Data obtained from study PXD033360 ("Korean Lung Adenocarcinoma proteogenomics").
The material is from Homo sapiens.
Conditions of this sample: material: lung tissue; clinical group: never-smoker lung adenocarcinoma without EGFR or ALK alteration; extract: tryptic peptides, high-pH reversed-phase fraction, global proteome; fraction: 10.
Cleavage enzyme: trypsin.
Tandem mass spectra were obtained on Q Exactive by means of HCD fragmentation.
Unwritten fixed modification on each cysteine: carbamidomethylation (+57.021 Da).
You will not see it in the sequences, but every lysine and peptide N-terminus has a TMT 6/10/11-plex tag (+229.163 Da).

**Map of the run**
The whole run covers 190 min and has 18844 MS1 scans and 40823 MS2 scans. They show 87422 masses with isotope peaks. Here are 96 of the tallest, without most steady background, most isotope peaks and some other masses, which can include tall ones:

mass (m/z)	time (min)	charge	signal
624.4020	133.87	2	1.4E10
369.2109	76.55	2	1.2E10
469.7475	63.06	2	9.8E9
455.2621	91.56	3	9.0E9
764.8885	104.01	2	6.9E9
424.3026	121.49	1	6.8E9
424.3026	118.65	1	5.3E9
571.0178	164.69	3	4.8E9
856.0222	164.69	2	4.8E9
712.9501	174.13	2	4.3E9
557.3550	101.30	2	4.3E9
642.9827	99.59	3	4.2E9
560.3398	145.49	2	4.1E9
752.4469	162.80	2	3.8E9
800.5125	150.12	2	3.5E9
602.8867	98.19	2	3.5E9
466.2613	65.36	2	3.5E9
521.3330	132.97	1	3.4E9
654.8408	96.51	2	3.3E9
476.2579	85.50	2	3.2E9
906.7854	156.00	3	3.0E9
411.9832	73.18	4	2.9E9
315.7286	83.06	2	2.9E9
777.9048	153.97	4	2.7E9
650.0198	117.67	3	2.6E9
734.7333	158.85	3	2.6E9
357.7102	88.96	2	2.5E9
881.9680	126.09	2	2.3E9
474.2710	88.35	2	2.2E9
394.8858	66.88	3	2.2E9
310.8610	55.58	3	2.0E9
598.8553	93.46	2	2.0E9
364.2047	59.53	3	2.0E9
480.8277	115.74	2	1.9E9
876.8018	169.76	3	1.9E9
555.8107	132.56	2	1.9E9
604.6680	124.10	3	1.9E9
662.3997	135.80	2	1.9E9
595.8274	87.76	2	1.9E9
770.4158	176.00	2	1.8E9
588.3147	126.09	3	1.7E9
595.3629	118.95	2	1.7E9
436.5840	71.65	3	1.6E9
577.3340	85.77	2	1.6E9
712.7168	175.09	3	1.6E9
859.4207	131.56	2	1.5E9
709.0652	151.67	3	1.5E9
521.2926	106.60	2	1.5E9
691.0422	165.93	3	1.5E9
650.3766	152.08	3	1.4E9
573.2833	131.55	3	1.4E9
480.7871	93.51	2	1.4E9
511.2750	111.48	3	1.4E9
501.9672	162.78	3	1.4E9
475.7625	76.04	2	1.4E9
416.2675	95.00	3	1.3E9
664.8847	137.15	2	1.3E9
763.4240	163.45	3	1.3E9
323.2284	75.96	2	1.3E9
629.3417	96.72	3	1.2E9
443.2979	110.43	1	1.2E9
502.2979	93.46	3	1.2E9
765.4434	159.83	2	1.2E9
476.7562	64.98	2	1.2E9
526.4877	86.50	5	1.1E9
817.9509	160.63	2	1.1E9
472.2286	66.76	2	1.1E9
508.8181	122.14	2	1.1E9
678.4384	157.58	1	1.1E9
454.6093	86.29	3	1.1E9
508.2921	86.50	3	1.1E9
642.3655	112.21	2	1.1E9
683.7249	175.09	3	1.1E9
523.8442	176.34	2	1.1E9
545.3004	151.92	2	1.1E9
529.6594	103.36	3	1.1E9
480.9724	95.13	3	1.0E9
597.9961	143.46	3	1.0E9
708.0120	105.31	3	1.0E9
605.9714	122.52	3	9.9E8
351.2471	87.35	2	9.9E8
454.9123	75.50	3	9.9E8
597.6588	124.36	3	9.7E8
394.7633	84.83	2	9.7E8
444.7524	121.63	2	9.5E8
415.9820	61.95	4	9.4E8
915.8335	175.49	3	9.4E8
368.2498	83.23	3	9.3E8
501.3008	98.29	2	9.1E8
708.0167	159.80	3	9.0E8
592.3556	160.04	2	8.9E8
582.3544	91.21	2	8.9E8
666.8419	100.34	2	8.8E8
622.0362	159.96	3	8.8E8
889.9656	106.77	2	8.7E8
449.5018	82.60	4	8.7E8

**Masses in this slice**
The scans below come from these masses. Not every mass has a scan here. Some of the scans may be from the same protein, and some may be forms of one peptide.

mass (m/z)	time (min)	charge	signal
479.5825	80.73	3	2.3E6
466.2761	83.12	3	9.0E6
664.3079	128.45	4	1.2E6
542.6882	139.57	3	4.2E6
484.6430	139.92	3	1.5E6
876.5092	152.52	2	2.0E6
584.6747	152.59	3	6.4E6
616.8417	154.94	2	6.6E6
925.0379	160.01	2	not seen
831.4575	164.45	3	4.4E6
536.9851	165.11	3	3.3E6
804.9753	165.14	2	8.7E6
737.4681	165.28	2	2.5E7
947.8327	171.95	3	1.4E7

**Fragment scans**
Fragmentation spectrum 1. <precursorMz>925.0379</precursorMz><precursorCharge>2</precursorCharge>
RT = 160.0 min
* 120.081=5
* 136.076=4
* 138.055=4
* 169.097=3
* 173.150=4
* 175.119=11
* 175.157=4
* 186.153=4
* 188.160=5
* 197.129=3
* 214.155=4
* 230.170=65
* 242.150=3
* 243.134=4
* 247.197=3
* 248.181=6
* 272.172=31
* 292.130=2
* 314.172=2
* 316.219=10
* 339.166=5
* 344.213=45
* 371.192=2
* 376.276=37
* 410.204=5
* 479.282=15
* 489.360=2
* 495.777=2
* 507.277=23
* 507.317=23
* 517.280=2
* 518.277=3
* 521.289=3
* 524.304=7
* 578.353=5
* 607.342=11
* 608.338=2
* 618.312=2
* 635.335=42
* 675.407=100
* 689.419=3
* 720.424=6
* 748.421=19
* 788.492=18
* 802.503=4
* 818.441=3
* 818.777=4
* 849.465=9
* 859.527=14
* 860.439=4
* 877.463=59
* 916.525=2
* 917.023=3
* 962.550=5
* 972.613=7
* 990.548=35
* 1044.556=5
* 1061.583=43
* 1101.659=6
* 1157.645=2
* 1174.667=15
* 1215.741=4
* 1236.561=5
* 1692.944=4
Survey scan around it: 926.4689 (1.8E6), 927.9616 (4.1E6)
Interpreted peaks: 675.41 = y4, 230.17 = whole tag, 877.46 = b5, 344.21 = b1, 1061.58 = b7, 635.34 = b3, 376.28 = y1, 990.55 = b6, 507.32 = y2, 507.28 = b2, 748.42 = b4, 788.49 = y5, 479.28 = a2, 1174.67 = b8, 859.53 = y6, 607.34 = a3, 316.22 = a1, 849.47 = a5, 972.61 = y7, 720.42 = a4, 1101.66 = y8, 1044.56 = b7-NH3, 962.55 = a6, 578.35 = y3, 136.08 = immonium Y, 860.44 = b5-NH3, 243.13 = internal LE, 214.16 = internal QL-CO, 242.15 = internal QL, 917.02 = precursor-NH3 2+ M+1, 169.10 = internal PA, 618.31 = b3-NH3, 292.13 = internal YQ, 371.19 = internal QLE, 916.53 = precursor-NH3 2+, 1157.65 = b8-NH3, 314.17 = internal ELA
Likeliest peptide: NYQLELALPAMK
How sure: confident
Runners-up: none found
From: Antiviral innate immune response receptor RIG-I (RIGI, O95786)

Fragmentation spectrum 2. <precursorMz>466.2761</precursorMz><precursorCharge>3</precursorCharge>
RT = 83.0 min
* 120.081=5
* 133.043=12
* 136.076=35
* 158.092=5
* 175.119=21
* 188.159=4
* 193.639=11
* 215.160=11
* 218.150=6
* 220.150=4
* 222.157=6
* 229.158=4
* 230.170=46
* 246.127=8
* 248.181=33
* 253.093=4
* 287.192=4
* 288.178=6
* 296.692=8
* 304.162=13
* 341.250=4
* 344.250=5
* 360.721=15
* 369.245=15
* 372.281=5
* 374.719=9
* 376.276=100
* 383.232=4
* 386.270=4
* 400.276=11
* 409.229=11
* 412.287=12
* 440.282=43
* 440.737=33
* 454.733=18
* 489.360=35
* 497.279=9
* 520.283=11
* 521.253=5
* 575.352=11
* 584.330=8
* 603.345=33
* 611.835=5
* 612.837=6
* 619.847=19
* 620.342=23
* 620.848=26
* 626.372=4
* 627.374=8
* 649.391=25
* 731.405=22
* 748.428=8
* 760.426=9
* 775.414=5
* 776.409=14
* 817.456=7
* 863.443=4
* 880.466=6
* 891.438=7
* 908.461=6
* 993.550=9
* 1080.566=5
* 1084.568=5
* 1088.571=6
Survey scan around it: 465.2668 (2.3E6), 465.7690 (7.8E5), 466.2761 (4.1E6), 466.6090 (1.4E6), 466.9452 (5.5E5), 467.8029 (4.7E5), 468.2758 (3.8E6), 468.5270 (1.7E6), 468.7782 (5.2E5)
Interpreted peaks: 376.28 = y1, 230.17 = whole tag, 440.28 = b2-NH3, 489.36 = y2, 136.08 = immonium Y, 603.35 = b3-NH3, 649.39 = y3, 731.41 = b4-NH3, 454.73 = b5 2+, 133.04 = immonium C(cam), 193.64 = b1 2+, 760.43 = y4-NH3, 374.72 = b4 2+, 748.43 = b4, 891.44 = b5-NH3, 880.47 = a5, 908.46 = b5, 220.15 = b2-H2O 2+, 229.16 = b2 2+, 386.27 = b1
Likeliest peptide: RAYQCIK
How sure: confident
Runners-up: none found
From: Ubiquitin carboxyl-terminal hydrolase 9X (USP9X, Q93008) (or a close relative)

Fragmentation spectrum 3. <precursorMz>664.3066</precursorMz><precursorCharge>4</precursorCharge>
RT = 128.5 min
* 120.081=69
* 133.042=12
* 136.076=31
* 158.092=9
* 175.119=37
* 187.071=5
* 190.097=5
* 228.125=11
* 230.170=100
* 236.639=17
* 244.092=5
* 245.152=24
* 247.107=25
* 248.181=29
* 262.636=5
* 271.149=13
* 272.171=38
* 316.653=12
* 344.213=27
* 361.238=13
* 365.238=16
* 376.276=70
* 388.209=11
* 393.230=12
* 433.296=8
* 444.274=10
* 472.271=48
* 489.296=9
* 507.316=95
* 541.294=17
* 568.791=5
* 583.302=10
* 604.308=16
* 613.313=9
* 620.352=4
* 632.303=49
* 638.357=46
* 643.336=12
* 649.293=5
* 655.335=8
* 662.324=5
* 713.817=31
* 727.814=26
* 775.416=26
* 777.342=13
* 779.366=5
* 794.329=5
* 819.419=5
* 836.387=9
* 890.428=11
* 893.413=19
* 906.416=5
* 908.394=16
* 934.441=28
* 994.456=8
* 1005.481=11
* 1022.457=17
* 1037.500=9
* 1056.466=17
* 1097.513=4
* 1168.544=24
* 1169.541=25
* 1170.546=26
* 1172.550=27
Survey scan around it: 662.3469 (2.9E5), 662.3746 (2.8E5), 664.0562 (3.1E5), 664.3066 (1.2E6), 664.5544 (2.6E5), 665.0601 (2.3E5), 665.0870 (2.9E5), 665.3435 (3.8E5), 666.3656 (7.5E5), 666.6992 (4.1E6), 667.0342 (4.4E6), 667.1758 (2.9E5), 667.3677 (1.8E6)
Interpreted peaks: 230.17 = whole tag, 507.32 = y2, 376.28 = y1, 120.08 = immonium F, 632.30 = b3, 472.27 = b2, 638.36 = y3, 136.08 = immonium Y, 344.21 = b1, 775.42 = y4, 893.41 = b6, 1022.46 = b7, 604.31 = a3, 133.04 = immonium C(cam), 388.21 = y4 2+, 444.27 = a2, 836.39 = b5, 1037.50 = y6, 994.46 = a7, 244.09 = internal GGE, 187.07 = internal GE, 568.79 = y7 2+, 779.37 = b4
Likeliest peptide: NQCFGGEYM[Oxidation]GEVFDHMMK
How sure: fairly confident
Runners-up: none found
From: Ubiquitin carboxyl-terminal hydrolase 9X (USP9X, Q93008) (or a close relative)

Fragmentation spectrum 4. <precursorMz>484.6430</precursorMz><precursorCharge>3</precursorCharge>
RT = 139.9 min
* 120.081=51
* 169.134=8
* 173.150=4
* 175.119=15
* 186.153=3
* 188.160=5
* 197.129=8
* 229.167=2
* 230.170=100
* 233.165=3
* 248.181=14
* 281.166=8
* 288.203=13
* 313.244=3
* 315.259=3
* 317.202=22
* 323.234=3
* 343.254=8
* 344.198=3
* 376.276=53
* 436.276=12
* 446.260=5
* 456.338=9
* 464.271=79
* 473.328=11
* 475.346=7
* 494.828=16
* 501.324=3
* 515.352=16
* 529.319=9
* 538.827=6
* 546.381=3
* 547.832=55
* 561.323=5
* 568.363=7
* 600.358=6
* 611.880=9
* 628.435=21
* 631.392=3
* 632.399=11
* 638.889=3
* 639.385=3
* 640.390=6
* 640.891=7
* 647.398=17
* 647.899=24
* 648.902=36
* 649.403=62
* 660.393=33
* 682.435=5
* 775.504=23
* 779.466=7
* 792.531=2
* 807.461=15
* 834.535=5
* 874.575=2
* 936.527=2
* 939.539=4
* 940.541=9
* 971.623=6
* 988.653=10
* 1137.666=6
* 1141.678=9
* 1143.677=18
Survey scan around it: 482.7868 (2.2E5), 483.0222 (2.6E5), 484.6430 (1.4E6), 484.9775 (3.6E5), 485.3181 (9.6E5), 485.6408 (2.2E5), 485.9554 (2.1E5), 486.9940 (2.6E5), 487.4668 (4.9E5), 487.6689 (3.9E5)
Interpreted peaks: 230.17 = whole tag, 464.27 = b2, 376.28 = y1, 120.08 = immonium F, 660.39 = b4, 775.50 = y4-NH3, 317.20 = b1, 628.44 = y3-NH3, 515.35 = y2-NH3, 494.83 = y6 2+, 807.46 = b5, 436.28 = a2, 632.40 = a4, 988.65 = y6, 169.13 = internal PV-CO, 197.13 = internal PV, 779.47 = a5, 568.36 = y7 2+, 971.62 = y6-NH3, 538.83 = b7 2+, 561.32 = b3, 446.26 = b2-H2O, 323.23 = y3 2+, 344.20 = internal FPV, 792.53 = y4, 874.58 = y5-NH3
Likeliest peptide: SFPVFLRK
How sure: confident
Runners-up: none found
From: Transient receptor potential cation channel subfamily V member 4 (TRPV4, Q9HBA0)

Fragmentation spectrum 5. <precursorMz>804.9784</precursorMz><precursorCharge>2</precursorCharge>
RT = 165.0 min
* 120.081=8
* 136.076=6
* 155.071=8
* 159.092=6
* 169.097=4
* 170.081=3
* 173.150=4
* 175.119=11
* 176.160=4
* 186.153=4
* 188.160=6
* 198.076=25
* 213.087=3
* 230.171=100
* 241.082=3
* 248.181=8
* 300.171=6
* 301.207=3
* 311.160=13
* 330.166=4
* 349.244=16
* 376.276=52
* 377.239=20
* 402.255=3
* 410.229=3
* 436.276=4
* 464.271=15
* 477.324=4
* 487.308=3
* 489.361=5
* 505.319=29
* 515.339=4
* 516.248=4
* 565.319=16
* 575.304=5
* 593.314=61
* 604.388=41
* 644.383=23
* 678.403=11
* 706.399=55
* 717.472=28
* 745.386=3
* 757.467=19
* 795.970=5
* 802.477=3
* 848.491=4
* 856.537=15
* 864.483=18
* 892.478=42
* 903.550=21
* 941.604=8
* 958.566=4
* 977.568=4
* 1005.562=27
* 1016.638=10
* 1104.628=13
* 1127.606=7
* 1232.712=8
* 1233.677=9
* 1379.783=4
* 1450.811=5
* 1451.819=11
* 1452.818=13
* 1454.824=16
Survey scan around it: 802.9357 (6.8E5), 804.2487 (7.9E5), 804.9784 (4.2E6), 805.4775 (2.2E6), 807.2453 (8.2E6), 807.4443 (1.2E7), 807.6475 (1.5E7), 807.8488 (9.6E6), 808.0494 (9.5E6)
Interpreted peaks: 230.17 = whole tag, 593.31 = b3, 706.40 = b4, 376.28 = y1, 892.48 = b5, 604.39 = y3, 505.32 = y2, 717.47 = y4, 1005.56 = b6, 903.55 = y5, 377.24 = b1, 864.48 = a5, 349.24 = a1, 565.32 = a3, 464.27 = b2, 1104.63 = b7, 678.40 = a4, 1016.64 = y6, 1233.68 = b8, 1232.71 = y8, 120.08 = immonium F, 159.09 = immonium W, 300.17 = internal LW, 575.30 = b3-H2O, 795.97 = precursor-H2O 2+, 436.28 = a2, 977.57 = a6, 330.17 = internal SEL, 516.25 = internal SELW, 487.31 = y2-H2O
Likeliest peptide: FSELWIVEK
How sure: fairly confident
Runners-up: none found
From: Antiviral innate immune response receptor RIG-I (RIGI, O95786)

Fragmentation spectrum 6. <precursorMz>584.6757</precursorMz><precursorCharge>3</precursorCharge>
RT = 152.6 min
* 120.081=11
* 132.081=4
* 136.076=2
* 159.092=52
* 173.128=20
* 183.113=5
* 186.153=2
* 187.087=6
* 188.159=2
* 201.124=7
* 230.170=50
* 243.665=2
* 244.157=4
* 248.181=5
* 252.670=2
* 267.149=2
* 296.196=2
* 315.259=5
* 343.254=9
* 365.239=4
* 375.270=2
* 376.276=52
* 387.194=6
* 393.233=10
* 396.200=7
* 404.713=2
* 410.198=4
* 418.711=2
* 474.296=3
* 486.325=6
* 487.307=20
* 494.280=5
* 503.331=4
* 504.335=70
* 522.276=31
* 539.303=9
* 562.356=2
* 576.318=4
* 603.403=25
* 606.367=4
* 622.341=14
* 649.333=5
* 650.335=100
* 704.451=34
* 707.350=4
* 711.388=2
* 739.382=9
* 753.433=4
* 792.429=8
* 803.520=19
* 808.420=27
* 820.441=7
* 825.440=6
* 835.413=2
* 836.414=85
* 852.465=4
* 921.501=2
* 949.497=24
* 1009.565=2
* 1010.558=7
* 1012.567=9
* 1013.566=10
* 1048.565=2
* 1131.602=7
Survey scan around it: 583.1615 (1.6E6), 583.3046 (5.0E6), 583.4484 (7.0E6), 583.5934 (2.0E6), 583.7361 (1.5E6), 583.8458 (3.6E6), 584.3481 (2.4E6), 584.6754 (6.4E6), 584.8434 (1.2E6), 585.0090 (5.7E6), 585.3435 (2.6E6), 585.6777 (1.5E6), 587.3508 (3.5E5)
Interpreted peaks: 650.34 = b3, 836.41 = b4, 504.34 = y2, 376.28 = y1, 159.09 = immonium W, 230.17 = whole tag, 704.45 = y4, 522.28 = b2, 808.42 = a4, 603.40 = y3, 949.50 = b5, 487.31 = y2-NH3, 173.13 = internal VT-CO, 803.52 = y5, 622.34 = a3, 393.23 = b1, 201.12 = internal VT, 1131.60 = b7-H2O, 486.33 = y2-H2O, 183.11 = internal VT-H2O, 494.28 = a2, 244.16 = y2-NH3 2+, 365.24 = a1, 252.67 = y2 2+, 1048.57 = b6, 921.50 = a5, 136.08 = immonium Y
Likeliest peptide: YEQWIVTVQK
How sure: confident
Runners-up: none found
From: Antiviral innate immune response receptor RIG-I (RIGI, O95786)

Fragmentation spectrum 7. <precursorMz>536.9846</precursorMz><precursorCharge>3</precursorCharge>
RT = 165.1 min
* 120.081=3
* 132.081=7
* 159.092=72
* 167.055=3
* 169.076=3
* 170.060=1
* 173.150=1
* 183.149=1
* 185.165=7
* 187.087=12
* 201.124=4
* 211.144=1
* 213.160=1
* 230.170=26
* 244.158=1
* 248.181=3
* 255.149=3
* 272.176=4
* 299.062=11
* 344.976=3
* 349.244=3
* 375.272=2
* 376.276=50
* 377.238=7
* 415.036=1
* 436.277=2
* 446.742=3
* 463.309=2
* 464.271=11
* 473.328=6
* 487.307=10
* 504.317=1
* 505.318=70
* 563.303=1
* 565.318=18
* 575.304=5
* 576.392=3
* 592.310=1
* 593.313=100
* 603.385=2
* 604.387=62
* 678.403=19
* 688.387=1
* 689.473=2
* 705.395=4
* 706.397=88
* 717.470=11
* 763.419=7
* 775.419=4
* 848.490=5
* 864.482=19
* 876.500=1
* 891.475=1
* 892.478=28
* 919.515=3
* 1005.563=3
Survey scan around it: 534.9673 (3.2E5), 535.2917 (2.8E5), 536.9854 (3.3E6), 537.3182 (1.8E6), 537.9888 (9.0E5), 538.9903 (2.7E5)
The same neutral mass as scan 5, in a different charge state and at about the same time. Shared peaks include scan 5's b3, b4, b5, b6, y1, y2, y3 and y4.
Interpreted peaks: 593.31 = b3, 706.40 = b4, 159.09 = immonium W, 505.32 = y2, 604.39 = y3, 376.28 = y1, 892.48 = b5, 230.17 = whole tag, 864.48 = a5, 678.40 = a4, 565.32 = a3, 717.47 = y4, 464.27 = b2, 487.31 = y2-H2O, 377.24 = b1, 185.17 = internal IV-CO, 575.30 = b3-H2O, 349.24 = a1, 1005.56 = b6, 120.08 = immonium F, 436.28 = a2, 244.16 = y2-H2O 2+, 213.16 = internal IV, 688.39 = b4-H2O
Likeliest peptide: FSELWIVEK
How sure: confident
Runners-up: none found
From: Antiviral innate immune response receptor RIG-I (RIGI, O95786)

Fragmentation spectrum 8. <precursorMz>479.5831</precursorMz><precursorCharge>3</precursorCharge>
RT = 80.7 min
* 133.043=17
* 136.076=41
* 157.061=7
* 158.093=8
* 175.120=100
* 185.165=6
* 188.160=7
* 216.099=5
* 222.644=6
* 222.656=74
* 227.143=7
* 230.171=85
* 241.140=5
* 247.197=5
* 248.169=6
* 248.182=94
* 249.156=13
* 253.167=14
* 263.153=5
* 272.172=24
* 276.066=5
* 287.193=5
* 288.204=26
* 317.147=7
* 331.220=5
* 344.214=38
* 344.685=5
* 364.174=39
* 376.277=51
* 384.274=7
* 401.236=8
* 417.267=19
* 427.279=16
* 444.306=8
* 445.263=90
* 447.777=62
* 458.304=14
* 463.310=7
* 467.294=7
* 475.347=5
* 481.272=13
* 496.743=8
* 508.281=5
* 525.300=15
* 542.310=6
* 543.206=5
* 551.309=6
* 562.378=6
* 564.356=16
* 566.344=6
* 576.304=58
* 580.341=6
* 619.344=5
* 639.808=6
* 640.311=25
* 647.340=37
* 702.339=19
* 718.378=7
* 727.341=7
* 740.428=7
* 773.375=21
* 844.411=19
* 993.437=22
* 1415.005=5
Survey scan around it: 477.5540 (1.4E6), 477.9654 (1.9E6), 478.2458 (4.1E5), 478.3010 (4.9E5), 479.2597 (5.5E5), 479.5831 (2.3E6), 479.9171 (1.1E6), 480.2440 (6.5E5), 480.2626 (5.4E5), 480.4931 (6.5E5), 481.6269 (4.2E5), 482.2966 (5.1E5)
Interpreted peaks: 175.12 = y1, 445.26 = b2, 230.17 = whole tag, 222.66 = y3 2+, 576.30 = b3, 344.21 = b1, 647.34 = b4, 993.44 = b7, 773.38 = y6-NH3, 844.41 = y7-NH3, 417.27 = a2, 702.34 = y5-NH3, 133.04 = immonium C(cam), 427.28 = y3-NH3, 444.31 = y3, 496.74 = y8 2+, 158.09 = y1-NH3, 718.38 = b5, 542.31 = y4-NH3, 331.22 = y2, 619.34 = a4, 276.07 = internal CD
Likeliest peptide: NTMAACDLRR
How sure: confident
Runners-up: none found
From: Tubulin beta-1 chain (TUBB1, Q9H4B7)

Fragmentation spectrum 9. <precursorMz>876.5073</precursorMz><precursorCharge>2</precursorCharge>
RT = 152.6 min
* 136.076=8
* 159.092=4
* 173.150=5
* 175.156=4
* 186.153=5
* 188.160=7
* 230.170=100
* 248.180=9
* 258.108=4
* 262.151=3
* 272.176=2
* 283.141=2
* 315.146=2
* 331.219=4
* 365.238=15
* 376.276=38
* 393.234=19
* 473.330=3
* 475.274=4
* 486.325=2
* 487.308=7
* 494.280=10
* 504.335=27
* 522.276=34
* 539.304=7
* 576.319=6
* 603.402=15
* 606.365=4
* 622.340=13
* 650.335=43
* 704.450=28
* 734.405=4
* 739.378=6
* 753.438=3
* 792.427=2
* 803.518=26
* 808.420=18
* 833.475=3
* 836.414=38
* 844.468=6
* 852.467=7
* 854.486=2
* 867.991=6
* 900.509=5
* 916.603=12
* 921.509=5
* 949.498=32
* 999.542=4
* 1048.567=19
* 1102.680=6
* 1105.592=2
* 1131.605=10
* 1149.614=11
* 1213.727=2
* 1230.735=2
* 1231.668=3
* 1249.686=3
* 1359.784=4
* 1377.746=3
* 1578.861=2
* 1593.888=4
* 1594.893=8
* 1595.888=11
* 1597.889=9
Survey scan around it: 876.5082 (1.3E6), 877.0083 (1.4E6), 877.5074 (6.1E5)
Same neutral mass as scan 6, in a different charge state and at about the same time. Recurring here: scan 6's b4, b5, b6, y1, y2, y3, y4 and y5.
Interpreted peaks: 230.17 = whole tag, 650.34 = b3, 836.41 = b4, 376.28 = y1, 522.28 = b2, 949.50 = b5, 704.45 = y4, 504.34 = y2, 803.52 = y5, 1048.57 = b6, 393.23 = b1, 808.42 = a4, 603.40 = y3, 365.24 = a1, 622.34 = a3, 916.60 = y6, 1149.61 = b7, 1131.61 = b7-H2O, 494.28 = a2, 136.08 = immonium Y, 487.31 = y2-NH3, 1102.68 = y7, 867.99 = precursor-NH3 2+, 921.51 = a5, 159.09 = immonium W, 258.11 = internal EQ, 1359.78 = y9, 1230.74 = y8, 315.15 = internal QW, 486.33 = y2-H2O
Likeliest peptide: YEQWIVTVQK
How sure: confident
Runners-up: none found
From: Antiviral innate immune response receptor RIG-I (RIGI, O95786)

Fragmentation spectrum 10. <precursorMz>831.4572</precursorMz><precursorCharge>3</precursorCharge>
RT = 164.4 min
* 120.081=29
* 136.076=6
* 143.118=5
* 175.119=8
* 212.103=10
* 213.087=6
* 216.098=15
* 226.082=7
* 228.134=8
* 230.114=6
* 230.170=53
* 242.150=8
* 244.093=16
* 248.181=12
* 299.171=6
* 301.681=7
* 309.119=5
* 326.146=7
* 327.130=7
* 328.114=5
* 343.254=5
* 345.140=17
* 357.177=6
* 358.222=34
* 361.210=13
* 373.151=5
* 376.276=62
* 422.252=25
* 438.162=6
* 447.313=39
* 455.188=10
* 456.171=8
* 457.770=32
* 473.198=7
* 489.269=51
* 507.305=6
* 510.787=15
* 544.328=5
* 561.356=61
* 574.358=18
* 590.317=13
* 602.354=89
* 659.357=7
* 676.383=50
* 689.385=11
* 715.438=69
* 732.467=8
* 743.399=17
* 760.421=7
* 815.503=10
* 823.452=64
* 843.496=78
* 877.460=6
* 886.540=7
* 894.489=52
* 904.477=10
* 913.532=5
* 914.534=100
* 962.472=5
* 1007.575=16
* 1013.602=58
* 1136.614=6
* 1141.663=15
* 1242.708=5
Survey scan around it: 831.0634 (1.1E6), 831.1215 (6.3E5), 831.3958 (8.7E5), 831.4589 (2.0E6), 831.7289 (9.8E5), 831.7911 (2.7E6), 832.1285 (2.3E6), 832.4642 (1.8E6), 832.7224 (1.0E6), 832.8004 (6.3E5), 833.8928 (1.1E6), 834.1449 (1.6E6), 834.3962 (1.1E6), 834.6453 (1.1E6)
Interpreted peaks: 914.53 = b6, 602.35 = b3, 843.50 = b5, 715.44 = b4, 823.45 = y5, 376.28 = y1, 561.36 = y3, 1013.60 = b7, 230.17 = whole tag, 894.49 = y6, 489.27 = b2, 676.38 = y4, 447.31 = y2, 120.08 = immonium F, 574.36 = a3, 345.14 = internal TNE, 244.09 = internal NE, 1007.58 = y7, 1141.66 = b8, 216.10 = internal TN, 361.21 = b1, 815.50 = a5, 212.10 = internal QT-H2O, 228.13 = internal VQ, 242.15 = internal QI, 226.08 = internal NE-H2O, 327.13 = internal TNE-H2O, 886.54 = a6, 659.36 = y4-NH3, 473.20 = internal QTNE, 230.11 = internal QT, 299.17 = internal QAV, 357.18 = internal NEL, 877.46 = y6-NH3, 1136.61 = y8, 544.33 = y3-NH3, 1242.71 = b9
Likeliest peptide: MQILQAVQTNELAFDNAK
How sure: confident
Runners-up: none found
From: Serine/threonine-protein kinase N2 (PKN2, Q16513)

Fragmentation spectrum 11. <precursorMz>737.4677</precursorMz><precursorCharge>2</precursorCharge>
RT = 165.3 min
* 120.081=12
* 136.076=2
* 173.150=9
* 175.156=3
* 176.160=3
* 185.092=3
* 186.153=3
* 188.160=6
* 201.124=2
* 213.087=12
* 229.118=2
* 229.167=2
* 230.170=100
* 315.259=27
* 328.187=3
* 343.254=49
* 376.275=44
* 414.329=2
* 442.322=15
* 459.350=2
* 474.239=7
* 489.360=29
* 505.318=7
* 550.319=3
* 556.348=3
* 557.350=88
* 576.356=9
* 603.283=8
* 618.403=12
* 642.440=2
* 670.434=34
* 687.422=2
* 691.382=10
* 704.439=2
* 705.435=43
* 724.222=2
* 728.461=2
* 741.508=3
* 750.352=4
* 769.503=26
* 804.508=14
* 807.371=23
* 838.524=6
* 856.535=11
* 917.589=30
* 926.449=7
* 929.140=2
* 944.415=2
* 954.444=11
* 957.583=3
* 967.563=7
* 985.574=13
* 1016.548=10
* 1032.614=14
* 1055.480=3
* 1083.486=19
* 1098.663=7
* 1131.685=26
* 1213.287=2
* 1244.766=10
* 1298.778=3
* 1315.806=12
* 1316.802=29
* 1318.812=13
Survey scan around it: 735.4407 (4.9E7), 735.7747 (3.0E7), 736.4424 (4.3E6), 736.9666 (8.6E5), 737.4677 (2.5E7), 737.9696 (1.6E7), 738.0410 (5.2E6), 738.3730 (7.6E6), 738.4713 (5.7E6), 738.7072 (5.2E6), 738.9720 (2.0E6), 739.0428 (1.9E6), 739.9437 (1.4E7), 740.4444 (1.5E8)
Interpreted peaks: 230.17 = whole tag, 557.35 = b3, 343.25 = b1, 376.28 = y1, 705.44 = y4, 670.43 = b4, 917.59 = y6, 489.36 = y2, 315.26 = a1, 769.50 = b5, 1131.69 = y8, 442.32 = b2, 1032.61 = y7, 804.51 = y5, 985.57 = b7, 618.40 = y3, 856.54 = b6, 1098.66 = b8, 967.56 = b7-H2O, 838.52 = b6-H2O, 741.51 = a5, 957.58 = a7, 328.19 = internal VDL, 229.12 = internal DL, 642.44 = a4, 728.46 = precursor-H2O 2+, 687.42 = y4-H2O, 414.33 = a2, 201.12 = internal DL-CO
Likeliest peptide: IVDLVSELK
How sure: confident
Runners-up: none found
From: Kallistatin (SERPINA4, P29622)

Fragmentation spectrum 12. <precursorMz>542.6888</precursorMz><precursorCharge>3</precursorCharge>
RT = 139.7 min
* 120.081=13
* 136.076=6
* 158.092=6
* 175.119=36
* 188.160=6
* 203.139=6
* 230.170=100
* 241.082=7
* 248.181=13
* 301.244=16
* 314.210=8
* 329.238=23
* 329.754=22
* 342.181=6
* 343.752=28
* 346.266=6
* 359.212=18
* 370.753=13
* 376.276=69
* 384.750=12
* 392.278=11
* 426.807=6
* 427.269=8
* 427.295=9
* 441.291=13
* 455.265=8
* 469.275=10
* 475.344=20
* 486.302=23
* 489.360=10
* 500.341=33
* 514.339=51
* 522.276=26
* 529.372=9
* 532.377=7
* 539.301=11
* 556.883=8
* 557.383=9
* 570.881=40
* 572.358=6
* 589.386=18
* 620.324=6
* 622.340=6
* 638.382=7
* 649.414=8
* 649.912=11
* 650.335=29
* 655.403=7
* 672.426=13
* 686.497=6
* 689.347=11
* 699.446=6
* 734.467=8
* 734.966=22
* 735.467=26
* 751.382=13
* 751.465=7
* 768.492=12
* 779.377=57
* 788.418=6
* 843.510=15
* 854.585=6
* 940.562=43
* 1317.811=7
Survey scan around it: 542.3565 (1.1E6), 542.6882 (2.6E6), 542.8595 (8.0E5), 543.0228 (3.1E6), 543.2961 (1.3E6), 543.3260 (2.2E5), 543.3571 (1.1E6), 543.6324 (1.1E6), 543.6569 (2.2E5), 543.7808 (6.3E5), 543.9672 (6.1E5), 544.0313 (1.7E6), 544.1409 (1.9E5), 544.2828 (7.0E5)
Interpreted peaks: 230.17 = whole tag, 514.34 = b5 2+, 940.56 = y8, 570.88 = b6 2+, 175.12 = y1, 343.75 = b2 2+, 486.30 = y4, 329.24 = b1, 301.24 = a1, 843.51 = y7, 120.08 = immonium F, 392.28 = b3 2+, 649.91 = y9 2+ M+1, 469.28 = y4-NH3, 455.27 = internal PPFI, 649.41 = y9 2+, 158.09 = y1-NH3, 686.50 = b2, 342.18 = internal PPF
Likeliest peptide: VKPPFIPTIR
How sure: confident
Runners-up: none found
From: Serine/threonine-protein kinase N2 (PKN2, Q16513)

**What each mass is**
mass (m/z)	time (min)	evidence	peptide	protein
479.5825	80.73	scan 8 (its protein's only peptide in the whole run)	NTMAACDLRR	TUBB1 (rests on one peptide)
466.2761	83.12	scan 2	RAYQCIK	USP9X (or a close relative)
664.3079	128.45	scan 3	NQCFGGEYM[Oxidation]GEVFDHMMK	USP9X (or a close relative)
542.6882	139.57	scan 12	VKPPFIPTIR	PKN2
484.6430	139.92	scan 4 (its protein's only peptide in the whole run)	SFPVFLRK	TRPV4 (rests on one peptide)
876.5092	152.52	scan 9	YEQWIVTVQK	RIGI
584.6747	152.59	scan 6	YEQWIVTVQK	RIGI
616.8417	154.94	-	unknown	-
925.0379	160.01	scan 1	NYQLELALPAMK	RIGI
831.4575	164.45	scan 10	MQILQAVQTNELAFDNAK	PKN2
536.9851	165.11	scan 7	FSELWIVEK	RIGI
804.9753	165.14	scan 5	FSELWIVEK	RIGI
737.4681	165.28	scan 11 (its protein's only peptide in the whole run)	IVDLVSELK	SERPINA4 (rests on one peptide)
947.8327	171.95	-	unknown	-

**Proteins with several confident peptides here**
- Scans 1, 5, 6, 7 and 9: 3 peptides of Antiviral innate immune response receptor RIG-I (RIGI, O95786). These scans cover residues 182-190, 245-256 and 509-518 of its 925 residues.
- Scans 2 and 3: 2 peptides of Ubiquitin carboxyl-terminal hydrolase 9X (USP9X, Q93008). These scans cover residues 1918-1935 and 2383-2389 of its 2554 residues. Each could also come from a close relative.
- Scans 10 and 12: 2 peptides of Serine/threonine-protein kinase N2 (PKN2, Q16513). These scans cover residues 192-209 and 929-938 of its 984 residues.